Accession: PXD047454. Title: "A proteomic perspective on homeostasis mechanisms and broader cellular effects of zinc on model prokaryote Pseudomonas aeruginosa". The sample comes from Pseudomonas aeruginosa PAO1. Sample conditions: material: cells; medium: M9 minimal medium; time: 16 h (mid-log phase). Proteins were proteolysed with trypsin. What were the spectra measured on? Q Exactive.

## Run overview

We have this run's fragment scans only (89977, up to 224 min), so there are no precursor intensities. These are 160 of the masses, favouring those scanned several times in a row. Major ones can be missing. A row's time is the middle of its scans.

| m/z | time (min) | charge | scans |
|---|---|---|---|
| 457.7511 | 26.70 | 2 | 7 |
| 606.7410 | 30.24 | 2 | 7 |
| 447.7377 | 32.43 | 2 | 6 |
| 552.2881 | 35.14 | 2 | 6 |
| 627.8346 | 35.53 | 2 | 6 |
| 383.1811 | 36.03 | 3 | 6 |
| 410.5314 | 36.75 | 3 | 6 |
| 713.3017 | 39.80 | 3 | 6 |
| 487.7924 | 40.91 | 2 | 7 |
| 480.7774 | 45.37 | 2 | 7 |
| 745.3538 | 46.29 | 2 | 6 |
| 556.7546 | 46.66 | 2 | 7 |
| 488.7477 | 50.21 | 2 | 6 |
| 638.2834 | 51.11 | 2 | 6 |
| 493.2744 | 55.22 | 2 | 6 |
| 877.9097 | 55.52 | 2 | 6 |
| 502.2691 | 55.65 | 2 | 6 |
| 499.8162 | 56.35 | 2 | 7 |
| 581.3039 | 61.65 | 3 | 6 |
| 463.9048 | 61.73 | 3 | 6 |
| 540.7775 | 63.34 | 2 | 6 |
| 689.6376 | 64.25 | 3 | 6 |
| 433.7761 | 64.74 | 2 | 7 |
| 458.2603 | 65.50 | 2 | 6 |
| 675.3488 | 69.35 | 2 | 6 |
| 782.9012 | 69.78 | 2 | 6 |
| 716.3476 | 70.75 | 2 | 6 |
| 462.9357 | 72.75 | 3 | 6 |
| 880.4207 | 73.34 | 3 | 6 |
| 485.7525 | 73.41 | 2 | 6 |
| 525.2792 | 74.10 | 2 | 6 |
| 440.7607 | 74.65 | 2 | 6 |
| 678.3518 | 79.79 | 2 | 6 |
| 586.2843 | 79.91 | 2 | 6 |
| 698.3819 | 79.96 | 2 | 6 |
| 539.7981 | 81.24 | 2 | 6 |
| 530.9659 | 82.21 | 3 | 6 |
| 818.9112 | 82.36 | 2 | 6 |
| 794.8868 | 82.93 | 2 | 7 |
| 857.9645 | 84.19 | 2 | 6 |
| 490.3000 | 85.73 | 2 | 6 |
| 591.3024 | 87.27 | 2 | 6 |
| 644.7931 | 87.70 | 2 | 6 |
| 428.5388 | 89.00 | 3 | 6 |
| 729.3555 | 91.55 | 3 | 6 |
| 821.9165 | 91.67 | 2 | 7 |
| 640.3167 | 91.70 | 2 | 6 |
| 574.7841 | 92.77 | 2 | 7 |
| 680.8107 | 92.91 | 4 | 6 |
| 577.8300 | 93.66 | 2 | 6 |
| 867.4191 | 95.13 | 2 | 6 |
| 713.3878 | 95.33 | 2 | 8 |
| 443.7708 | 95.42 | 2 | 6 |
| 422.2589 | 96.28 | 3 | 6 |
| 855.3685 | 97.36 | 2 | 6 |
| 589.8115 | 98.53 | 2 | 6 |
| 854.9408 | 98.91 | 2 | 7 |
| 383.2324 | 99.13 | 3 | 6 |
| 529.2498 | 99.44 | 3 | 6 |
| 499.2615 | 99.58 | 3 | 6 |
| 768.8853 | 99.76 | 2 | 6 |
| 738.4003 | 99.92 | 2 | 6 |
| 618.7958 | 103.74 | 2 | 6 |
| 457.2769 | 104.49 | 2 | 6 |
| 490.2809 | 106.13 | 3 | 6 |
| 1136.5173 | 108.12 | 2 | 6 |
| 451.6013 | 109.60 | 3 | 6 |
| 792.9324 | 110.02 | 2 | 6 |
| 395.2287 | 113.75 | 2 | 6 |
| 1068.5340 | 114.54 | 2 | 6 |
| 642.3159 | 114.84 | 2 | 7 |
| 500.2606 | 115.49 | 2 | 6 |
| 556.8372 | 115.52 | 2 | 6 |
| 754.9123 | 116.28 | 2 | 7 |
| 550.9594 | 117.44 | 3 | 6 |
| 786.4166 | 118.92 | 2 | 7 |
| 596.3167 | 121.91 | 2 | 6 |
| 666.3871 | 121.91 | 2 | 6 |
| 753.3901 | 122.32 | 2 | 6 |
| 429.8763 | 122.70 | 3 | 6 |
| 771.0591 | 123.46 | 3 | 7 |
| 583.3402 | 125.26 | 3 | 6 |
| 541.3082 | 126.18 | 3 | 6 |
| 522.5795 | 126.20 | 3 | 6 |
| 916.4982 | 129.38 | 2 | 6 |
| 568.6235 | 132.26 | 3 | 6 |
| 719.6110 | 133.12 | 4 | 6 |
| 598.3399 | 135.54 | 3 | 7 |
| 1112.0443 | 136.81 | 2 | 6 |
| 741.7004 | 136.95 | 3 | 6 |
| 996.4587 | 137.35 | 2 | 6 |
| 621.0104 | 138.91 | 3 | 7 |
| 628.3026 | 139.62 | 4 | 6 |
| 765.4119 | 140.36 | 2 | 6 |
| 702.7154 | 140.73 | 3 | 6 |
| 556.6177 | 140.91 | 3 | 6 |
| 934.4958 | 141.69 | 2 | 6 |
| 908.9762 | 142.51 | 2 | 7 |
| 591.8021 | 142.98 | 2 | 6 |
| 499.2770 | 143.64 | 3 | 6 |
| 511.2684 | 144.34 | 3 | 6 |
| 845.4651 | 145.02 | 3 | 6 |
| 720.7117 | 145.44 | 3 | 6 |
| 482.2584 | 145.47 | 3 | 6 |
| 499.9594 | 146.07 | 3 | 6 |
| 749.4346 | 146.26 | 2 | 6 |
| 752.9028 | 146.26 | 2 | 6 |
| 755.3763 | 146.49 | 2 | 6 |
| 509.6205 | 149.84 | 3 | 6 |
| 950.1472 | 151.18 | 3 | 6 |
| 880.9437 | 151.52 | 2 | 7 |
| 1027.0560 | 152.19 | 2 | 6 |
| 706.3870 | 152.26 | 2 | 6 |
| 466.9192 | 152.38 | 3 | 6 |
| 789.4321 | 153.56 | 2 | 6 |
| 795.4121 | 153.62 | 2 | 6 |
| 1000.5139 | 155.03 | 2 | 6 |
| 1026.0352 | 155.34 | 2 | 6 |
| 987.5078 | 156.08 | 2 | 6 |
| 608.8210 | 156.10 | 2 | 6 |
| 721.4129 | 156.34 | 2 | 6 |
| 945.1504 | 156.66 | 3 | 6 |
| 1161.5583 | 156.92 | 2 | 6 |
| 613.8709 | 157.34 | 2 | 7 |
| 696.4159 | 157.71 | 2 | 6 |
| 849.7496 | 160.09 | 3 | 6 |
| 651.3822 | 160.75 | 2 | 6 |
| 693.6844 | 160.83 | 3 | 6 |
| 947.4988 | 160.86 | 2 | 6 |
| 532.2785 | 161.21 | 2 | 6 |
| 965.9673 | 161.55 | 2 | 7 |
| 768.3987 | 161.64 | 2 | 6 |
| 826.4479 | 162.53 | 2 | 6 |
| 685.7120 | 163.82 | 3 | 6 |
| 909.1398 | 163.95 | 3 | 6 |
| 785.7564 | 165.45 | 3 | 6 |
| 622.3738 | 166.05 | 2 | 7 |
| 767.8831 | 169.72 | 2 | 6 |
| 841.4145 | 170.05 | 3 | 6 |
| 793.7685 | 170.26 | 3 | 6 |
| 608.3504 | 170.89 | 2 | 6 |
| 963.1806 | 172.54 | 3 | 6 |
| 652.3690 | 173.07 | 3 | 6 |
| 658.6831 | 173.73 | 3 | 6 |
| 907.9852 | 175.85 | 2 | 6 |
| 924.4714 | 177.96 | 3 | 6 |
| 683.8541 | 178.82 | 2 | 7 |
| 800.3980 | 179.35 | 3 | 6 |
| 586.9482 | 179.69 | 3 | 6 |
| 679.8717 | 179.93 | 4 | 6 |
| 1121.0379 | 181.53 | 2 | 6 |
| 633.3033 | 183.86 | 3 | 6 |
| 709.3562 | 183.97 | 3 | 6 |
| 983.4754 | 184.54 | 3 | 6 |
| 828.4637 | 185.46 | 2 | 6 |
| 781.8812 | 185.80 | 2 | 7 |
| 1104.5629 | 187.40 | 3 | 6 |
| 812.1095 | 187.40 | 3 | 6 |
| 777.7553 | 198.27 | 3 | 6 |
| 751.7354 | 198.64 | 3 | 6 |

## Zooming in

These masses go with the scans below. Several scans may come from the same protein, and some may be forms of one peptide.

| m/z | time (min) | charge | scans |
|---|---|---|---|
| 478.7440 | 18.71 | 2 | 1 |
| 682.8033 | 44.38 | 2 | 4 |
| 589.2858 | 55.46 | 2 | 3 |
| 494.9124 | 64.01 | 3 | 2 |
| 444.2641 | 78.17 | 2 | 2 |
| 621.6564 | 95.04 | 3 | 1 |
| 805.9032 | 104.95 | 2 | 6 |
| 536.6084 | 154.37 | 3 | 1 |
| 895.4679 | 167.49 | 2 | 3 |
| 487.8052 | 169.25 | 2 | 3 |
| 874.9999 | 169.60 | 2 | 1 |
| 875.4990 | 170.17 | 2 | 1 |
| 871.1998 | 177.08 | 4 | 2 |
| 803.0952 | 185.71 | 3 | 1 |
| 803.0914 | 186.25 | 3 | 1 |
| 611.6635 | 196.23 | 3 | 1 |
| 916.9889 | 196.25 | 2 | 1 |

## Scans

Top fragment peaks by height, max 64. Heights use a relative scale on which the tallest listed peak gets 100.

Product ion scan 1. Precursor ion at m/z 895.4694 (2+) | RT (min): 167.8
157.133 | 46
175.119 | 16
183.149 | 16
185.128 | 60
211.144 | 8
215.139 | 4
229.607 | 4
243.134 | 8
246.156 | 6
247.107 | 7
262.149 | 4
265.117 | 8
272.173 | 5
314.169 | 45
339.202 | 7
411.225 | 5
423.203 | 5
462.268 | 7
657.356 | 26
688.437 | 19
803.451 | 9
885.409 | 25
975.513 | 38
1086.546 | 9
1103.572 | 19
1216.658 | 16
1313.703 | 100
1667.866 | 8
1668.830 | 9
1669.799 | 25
Annotated peaks: 175.12 is y1 | 262.15 is y2 | 462.27 is y4 | 688.44 is y6 | 803.45 is y7 | 975.51 is y9 | 1103.57 is y10 | 1216.66 is y11 | 1313.70 is y12 | 657.36 is y12²⁺ | 185.13 is b2 | 314.17 is b3 | 1086.55 is y10-NH3 | 157.13 is a2 | 183.15 is internal PL-CO | 211.14 is internal PL | 215.14 is internal IE-CO | 243.13 is internal IE | 339.20 is internal PLQ
Leading candidate: AIEYPLQGDDLLSLSR (confident)

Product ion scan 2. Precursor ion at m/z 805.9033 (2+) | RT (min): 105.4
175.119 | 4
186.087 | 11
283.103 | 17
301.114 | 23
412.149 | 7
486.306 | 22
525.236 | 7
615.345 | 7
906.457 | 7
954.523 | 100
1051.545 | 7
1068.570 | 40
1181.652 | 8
Annotated peaks: 175.12 is y1 | 486.31 is y4 | 615.35 is y5 | 954.52 is y8 | 1068.57 is y9 | 1181.65 is y10 | 1051.55 is y9-NH3 | 412.15 is b4-H2O | 525.24 is b5-H2O | 186.09 is internal GQ | 301.11 is internal DGQ
Leading candidate: EDGQLNPELEPTLR (fairly confident)

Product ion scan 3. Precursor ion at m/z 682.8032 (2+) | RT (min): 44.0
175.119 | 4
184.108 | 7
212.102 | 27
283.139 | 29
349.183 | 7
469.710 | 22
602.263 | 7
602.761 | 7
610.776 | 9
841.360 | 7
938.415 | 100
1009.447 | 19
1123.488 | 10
Annotated peaks: 175.12 is y1 | 349.18 is y3 | 841.36 is y7 | 938.42 is y8 | 469.71 is y8²⁺ | 1009.45 is y9 | 1123.49 is y10 | 610.78 is y11²⁺ | 602.26 is y11-NH3²⁺ | 184.11 is internal PN-CO | 212.10 is internal PN | 283.14 is internal PNA | 602.76 is y11-NH3²⁺ isotope
Leading candidate: GSPNAPQC[Carbamidomethyl]GFSSR (confident)

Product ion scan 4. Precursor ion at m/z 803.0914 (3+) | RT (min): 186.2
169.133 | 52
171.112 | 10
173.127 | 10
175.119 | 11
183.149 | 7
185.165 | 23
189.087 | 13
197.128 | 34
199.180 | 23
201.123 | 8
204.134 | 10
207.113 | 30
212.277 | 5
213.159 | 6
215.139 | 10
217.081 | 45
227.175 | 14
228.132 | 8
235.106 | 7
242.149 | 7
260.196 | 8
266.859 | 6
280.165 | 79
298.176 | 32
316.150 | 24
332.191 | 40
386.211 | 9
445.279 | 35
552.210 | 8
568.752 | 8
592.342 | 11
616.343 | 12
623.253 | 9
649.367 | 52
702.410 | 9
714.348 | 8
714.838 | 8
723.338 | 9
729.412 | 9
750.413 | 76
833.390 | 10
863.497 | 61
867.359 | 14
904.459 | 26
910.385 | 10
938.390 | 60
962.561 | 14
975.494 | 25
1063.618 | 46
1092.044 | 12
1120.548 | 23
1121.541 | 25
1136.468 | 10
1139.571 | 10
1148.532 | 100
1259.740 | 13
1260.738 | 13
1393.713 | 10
Annotated peaks: 204.13 is y2 | 332.19 is y4 | 445.28 is y5 | 592.34 is y6 | 649.37 is y7 | 750.41 is y8 | 863.50 is y9 | 962.56 is y10 | 1063.62 is y11 | 1259.74 is y13 | 217.08 is b2 | 316.15 is b3 | 867.36 is b8 | 938.39 is b9 | 1148.53 is b11 | 714.35 is b14-H2O²⁺ | 714.84 is b14-NH3²⁺ | 189.09 is a2 | 169.13 is internal PV-CO | 171.11 is internal VA | 173.13 is internal VT-CO | 185.17 is internal VL-CO | 197.13 is internal PV | 201.12 is internal VT | 213.16 is internal VL | 215.14 is internal LT | 242.15 is internal LGA | 280.17 is internal PVT-H2O | 298.18 is internal PVT | 1260.74 is y13 isotope
Leading candidate: SEVANDNHAPIPVTVLTGFLGAGK (confident)

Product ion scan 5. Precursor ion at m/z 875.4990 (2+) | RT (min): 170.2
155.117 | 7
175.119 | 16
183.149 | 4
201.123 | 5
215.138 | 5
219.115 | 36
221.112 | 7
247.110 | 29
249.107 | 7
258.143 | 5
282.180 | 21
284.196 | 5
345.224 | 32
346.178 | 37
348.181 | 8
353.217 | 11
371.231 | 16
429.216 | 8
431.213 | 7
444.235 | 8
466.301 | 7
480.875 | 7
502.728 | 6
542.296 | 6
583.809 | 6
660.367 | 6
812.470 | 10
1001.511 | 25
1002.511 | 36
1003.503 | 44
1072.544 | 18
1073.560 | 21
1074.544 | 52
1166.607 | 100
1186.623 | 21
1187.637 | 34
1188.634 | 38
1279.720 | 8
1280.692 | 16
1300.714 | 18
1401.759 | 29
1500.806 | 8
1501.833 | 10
Annotated peaks: 175.12 is y1 | 345.22 is y3 | 812.47 is y8 | 1166.61 is y11 | 583.81 is y11²⁺ | 1279.72 is y12 | 282.18 is b3-H2O | 1500.81 is b15-NH3 | 258.14 is internal SLG | 284.20 is internal LGL | 371.23 is internal SLGL
Leading candidate: VSLGLLPEQPDLAALGR at M+1 (leaning)

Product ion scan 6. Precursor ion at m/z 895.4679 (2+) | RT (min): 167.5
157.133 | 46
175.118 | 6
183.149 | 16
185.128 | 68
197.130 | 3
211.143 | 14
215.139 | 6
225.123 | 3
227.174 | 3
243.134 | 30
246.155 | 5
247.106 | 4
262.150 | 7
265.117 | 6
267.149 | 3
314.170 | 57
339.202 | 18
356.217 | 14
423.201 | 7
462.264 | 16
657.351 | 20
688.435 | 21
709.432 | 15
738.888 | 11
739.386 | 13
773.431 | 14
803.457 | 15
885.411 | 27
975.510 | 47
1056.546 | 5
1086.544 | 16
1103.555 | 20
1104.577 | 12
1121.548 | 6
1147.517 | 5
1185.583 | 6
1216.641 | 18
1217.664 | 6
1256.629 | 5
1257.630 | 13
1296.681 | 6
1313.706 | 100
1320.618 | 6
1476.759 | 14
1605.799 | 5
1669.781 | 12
Same precursor as scan 1 and at about the same time. Shared peaks include that scan's y4, y6, y7, y9, y10, y11, y12 and y12²⁺.
Annotated peaks: 175.12 is y1 | 262.15 is y2 | 462.26 is y4 | 688.44 is y6 | 803.46 is y7 | 975.51 is y9 | 1103.56 is y10 | 1216.64 is y11 | 1313.71 is y12 | 657.35 is y12²⁺ | 1476.76 is y13 | 738.89 is y13²⁺ | 1605.80 is y14 | 185.13 is b2 | 314.17 is b3 | 1086.54 is y10-NH3 | 1296.68 is y12-NH3 | 157.13 is a2 | 183.15 is internal PL-CO | 211.14 is internal PL | 215.14 is internal IE-CO | 225.12 is internal IE-H2O | 227.17 is internal LL | 243.13 is internal IE | 339.20 is internal PLQ | 739.39 is y13²⁺ isotope
Leading candidate: AIEYPLQGDDLLSLSR (confident)

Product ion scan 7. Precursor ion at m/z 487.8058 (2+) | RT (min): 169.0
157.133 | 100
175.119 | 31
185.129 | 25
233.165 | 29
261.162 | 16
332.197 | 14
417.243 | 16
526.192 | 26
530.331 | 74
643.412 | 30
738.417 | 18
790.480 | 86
Annotated peaks: 175.12 is y1 | 417.24 is y3 | 530.33 is y4 | 643.41 is y5 | 790.48 is y6 | 185.13 is b2 | 332.20 is b3 | 157.13 is a2 | 233.17 is internal LF-CO | 261.16 is internal LF
Leading candidate: ALFLLLER (confident)

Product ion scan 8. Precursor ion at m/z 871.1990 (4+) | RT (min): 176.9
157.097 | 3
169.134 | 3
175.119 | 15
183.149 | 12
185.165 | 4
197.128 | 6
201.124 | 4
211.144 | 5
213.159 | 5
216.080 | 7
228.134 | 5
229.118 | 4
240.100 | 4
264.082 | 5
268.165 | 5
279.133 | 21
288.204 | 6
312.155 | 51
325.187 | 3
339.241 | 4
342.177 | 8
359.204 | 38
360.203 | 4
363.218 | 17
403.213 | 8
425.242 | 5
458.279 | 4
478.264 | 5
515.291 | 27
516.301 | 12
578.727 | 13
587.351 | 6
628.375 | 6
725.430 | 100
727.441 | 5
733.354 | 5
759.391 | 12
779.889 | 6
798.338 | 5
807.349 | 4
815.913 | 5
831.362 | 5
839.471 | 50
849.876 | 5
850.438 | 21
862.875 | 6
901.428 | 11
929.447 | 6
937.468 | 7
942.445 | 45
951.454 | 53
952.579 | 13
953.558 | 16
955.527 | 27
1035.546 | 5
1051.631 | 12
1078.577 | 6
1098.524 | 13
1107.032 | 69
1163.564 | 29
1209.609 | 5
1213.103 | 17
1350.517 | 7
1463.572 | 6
Annotated peaks: none
Leading candidate: no peptide assigned

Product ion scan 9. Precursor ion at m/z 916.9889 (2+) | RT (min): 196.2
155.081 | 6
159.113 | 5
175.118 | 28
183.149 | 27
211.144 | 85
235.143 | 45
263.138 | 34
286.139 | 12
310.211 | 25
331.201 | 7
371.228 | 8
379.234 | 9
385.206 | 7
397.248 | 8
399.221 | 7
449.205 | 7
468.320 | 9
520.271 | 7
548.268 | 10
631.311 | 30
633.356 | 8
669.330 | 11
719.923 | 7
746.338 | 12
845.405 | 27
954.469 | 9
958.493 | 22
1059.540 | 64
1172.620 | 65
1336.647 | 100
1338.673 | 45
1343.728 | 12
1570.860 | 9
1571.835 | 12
Annotated peaks: 175.12 is y1 | 631.31 is y6 | 746.34 is y7 | 845.41 is y8 | 958.49 is y9 | 1059.54 is y10 | 1172.62 is y11 | 263.14 is b2 | 548.27 is b5 | 235.14 is a2 | 520.27 is a5 | 286.14 is internal LDG | 385.21 is internal VLDG | 399.22 is internal LDGI
Leading candidate: YVLDGIITLVDAANAER (confident)

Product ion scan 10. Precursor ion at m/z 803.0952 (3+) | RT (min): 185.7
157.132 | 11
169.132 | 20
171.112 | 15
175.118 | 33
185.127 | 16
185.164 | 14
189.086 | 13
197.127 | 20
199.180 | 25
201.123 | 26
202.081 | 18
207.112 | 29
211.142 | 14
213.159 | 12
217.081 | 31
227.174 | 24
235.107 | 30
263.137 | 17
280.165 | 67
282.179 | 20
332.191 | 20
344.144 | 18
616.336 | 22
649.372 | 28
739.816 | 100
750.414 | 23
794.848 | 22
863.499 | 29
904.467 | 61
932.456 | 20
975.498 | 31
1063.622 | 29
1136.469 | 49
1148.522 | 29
Same precursor as scan 4. Recurring here: scan 4's b2, b11, y4, y7, y8, y9 and y11.
Annotated peaks: 332.19 is y4 | 649.37 is y7 | 750.41 is y8 | 863.50 is y9 | 1063.62 is y11 | 217.08 is b2 | 1148.52 is b11 | 189.09 is a2 | 282.18 is internal API
Leading candidate: SEVANDNHAPIPVTVLTGFLGAGK (fairly confident)

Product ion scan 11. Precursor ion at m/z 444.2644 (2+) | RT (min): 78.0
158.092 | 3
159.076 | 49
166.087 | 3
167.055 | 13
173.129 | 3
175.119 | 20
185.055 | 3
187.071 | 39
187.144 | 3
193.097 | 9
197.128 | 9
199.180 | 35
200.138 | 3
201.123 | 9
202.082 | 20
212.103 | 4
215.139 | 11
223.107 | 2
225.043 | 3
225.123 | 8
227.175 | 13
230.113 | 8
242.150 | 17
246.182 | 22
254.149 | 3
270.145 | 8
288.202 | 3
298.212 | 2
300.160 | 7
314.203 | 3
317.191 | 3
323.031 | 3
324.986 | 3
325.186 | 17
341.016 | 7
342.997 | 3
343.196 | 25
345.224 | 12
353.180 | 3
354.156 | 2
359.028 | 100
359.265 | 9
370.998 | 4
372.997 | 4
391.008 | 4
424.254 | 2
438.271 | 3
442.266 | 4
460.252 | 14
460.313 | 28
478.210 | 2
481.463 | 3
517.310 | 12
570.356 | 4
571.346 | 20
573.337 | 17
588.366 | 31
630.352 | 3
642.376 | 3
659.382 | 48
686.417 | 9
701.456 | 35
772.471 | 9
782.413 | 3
Annotated peaks: 246.18 is y2 | 359.27 is y3 | 460.31 is y4 | 588.37 is y5 | 701.46 is y6 | 187.07 is b2 | 570.36 is y5-H2O | 571.35 is y5-NH3 | 159.08 is a2 | 325.19 is internal LQT-H2O | 343.20 is internal LQT | 442.27 is internal QTLV
Leading candidate: GELQTLVK (confident)
Probably co-isolated: LLAASLAAR, 2+, precursor 443.28. Ions: 175.12 is y1 | 227.18 is b2 | 298.21 is b3 | 317.19 is y3 | 517.31 is y5 | 659.38 is y7 | 772.47 is y8

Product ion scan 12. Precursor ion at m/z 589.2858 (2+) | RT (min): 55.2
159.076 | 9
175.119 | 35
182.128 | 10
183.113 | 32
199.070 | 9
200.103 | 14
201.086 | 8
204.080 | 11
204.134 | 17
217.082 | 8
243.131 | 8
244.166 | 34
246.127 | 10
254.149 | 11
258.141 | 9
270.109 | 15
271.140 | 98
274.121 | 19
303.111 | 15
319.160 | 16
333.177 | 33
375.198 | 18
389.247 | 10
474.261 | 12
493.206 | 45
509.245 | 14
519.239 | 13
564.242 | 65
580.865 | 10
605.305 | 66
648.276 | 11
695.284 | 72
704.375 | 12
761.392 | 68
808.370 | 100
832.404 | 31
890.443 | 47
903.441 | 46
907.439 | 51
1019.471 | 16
Annotated peaks: 333.18 is y3 | 493.21 is y4 | 564.24 is y5 | 695.28 is y6 | 808.37 is y7 | 907.44 is y8 | 271.14 is b3 | 258.14 is y2-H2O | 509.25 is y9-H2O²⁺ | 200.10 is internal AQ
Leading candidate: AAQVLMAC[Carbamidomethyl]GEK (confident)
Probably co-isolated: ASEEGVMVAER, 2+, precursor 589.28. Ions: 159.08 is b2 | 175.12 is y1 | 375.20 is y3 | 605.31 is y5 | 704.38 is y6 | 761.39 is y7 | 890.44 is y8

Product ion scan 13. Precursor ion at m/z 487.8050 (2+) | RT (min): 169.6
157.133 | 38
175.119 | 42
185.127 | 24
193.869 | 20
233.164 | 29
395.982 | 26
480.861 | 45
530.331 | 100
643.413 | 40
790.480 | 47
Same precursor as scan 7. The peaks in common include that scan's b2, y1, y4, y5 and y6.
Annotated peaks: 175.12 is y1 | 530.33 is y4 | 643.41 is y5 | 790.48 is y6 | 185.13 is b2 | 157.13 is a2
Leading candidate: ALFLLLER (confident)

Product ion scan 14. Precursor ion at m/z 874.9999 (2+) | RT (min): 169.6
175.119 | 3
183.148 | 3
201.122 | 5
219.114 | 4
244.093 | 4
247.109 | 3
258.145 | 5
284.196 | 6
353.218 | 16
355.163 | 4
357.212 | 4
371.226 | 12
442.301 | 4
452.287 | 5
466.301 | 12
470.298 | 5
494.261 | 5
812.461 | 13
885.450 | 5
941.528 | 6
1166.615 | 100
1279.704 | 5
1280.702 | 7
Annotated peaks: 175.12 is y1 | 812.46 is y8 | 1166.62 is y11 | 1279.70 is y12 | 357.21 is b4 | 470.30 is b5 | 452.29 is b5-H2O | 442.30 is a5 | 201.12 is internal SL | 258.15 is internal SLG | 284.20 is internal LGL | 355.16 is internal PEQ | 371.23 is internal SLGL | 1280.70 is y12 isotope
Leading candidate: VSLGLLPEQPDLAALGR (fairly confident)

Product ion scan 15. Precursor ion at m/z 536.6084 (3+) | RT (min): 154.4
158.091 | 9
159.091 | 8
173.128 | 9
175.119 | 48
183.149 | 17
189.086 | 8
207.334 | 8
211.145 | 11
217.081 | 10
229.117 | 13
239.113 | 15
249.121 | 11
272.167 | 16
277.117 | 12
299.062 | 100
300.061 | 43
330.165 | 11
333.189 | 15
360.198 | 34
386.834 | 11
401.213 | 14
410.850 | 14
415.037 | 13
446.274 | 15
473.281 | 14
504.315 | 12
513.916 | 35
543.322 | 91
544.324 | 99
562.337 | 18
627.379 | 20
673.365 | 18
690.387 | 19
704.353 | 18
Annotated peaks: 175.12 is y1 | 360.20 is y3 | 473.28 is y4 | 544.32 is y5 | 673.37 is y6 | 217.08 is b2 | 330.17 is b3 | 158.09 is y1-NH3 | 189.09 is a2
Leading candidate: TDLVDAATFEALGQR at M+1 (confident)

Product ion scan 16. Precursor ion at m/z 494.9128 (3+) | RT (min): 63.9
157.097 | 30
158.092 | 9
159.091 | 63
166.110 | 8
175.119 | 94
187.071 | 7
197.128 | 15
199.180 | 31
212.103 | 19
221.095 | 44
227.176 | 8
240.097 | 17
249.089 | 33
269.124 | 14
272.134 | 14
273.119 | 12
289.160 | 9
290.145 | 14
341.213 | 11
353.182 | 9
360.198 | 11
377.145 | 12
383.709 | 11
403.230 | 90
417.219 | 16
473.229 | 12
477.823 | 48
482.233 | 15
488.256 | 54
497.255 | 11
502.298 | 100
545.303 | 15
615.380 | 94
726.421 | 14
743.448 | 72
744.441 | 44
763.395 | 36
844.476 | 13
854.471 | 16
Annotated peaks: none
Leading candidate: unidentified

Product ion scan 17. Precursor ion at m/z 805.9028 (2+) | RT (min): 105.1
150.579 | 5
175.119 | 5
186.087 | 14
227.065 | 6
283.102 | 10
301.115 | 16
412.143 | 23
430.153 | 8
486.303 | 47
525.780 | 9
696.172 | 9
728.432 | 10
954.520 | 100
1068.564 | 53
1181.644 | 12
Same precursor as scan 2 and at about the same time. Shared peaks include scan 2's y1, y4, y8, y9 and y10.
Annotated peaks: 175.12 is y1 | 486.30 is y4 | 728.43 is y6 | 954.52 is y8 | 1068.56 is y9 | 1181.64 is y10 | 430.15 is b4 | 525.78 is y9-H2O²⁺ | 227.07 is b2-H2O | 412.14 is b4-H2O | 186.09 is internal GQ | 301.12 is internal DGQ
Leading candidate: EDGQLNPELEPTLR (fairly confident)

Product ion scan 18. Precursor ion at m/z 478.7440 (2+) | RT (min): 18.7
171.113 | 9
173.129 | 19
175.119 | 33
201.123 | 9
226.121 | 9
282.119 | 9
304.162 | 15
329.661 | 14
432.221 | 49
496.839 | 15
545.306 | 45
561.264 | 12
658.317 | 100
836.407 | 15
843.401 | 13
Annotated peaks: 175.12 is y1 | 304.16 is y2 | 561.26 is y4 | 658.32 is y5 | 329.66 is y5²⁺ | 843.40 is y7 | 171.11 is b2 | 226.12 is internal QP
Leading candidate: LGQPQEER (confident)

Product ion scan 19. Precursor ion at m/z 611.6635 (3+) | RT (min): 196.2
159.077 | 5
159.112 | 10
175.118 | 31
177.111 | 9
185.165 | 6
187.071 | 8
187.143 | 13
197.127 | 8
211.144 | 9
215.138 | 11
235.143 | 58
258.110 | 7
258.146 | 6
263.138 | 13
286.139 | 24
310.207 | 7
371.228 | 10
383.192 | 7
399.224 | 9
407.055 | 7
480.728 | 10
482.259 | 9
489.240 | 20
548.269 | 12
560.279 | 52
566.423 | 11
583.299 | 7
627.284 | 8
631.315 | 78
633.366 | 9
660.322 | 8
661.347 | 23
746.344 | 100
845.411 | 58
Same neutral mass as scan 9, at another charge and at about the same time. Shared peaks include scan 9's b2, b5, y1, y6, y7 and y8.
Annotated peaks: 175.12 is y1 | 489.24 is y4 | 560.28 is y5 | 631.32 is y6 | 746.34 is y7 | 845.41 is y8 | 263.14 is b2 | 548.27 is b5 | 661.35 is b6 | 235.14 is a2 | 159.08 is internal DA-CO | 187.07 is internal DA | 187.14 is internal IT-CO | 197.13 is internal IT-H2O | 215.14 is internal IT | 258.11 is internal DAA | 286.14 is internal LDG | 399.22 is internal LDGI
Leading candidate: YVLDGIITLVDAANAER (confident)

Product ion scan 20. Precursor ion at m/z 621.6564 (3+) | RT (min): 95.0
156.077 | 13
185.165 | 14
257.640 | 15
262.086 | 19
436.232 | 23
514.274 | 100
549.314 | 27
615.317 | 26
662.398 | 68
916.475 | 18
Annotated peaks: 514.27 is y5 | 257.64 is y5²⁺ | 615.32 is y6 | 436.23 is b4 | 549.31 is b5 | 662.40 is b6
Leading candidate: HGLQLLVENDQTPQGGR at M+1 (fairly confident)

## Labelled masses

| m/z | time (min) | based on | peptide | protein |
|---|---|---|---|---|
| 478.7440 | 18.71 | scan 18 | LGQPQEER | AP endonuclease (Q9I1L3) |
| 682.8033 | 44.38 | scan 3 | GSPNAPQC[Carbamidomethyl]GFSSR | Glutaredoxin (Q9HY77) |
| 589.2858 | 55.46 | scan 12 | AAQVLMAC[Carbamidomethyl]GEK | Glutaredoxin (Q9HY77) |
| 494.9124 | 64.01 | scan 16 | unknown | - |
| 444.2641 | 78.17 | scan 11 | GELQTLVK | Glutaredoxin (Q9HY77) |
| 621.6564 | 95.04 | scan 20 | HGLQLLVENDQTPQGGR at M+1 | AP endonuclease (Q9I1L3) |
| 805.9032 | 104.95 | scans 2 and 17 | EDGQLNPELEPTLR | AP endonuclease (Q9I1L3) |
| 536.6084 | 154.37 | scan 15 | TDLVDAATFEALGQR at M+1 | CobW C-terminal domain-containing protein (Q9HVI5) |
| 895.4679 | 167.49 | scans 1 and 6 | AIEYPLQGDDLLSLSR | AP endonuclease (Q9I1L3) |
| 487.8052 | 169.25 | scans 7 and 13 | ALFLLLER | CobW C-terminal domain-containing protein (Q9HVI5) |
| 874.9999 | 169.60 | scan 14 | VSLGLLPEQPDLAALGR | AP endonuclease (Q9I1L3) |
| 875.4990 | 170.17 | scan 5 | VSLGLLPEQPDLAALGR at M+1 (uncertain) | AP endonuclease (Q9I1L3), if the peptide is right |
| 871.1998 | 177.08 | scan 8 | unknown | - |
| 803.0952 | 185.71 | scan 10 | SEVANDNHAPIPVTVLTGFLGAGK | CobW C-terminal domain-containing protein (Q9HVI5) |
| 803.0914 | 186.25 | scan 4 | SEVANDNHAPIPVTVLTGFLGAGK | CobW C-terminal domain-containing protein (Q9HVI5) |
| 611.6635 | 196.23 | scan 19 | YVLDGIITLVDAANAER | CobW C-terminal domain-containing protein (Q9HVI5) |
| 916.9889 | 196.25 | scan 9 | YVLDGIITLVDAANAER | CobW C-terminal domain-containing protein (Q9HVI5) |

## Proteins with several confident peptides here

- Scans 1, 2, 6, 14, 17, 18 and 20: 5 peptides of AP endonuclease (PA2260, Q9I1L3). These scans cover residues 76-89, 101-117, 122-138, 226-241 and 250-257 of its 260 residues. Scan 5 may belong here too.
- Scans 3, 11 and 12: 3 peptides of Glutaredoxin (PA3533, Q9HY77). These scans cover residues 22-45 and 93-100 of its 108 residues.
- Scans 4, 7, 9, 10, 13, 15 and 19: 4 peptides of CobW C-terminal domain-containing protein (PA4604, Q9HVI5). These scans cover residues 2-25, 84-91, 129-145 and 167-181 of its 334 residues.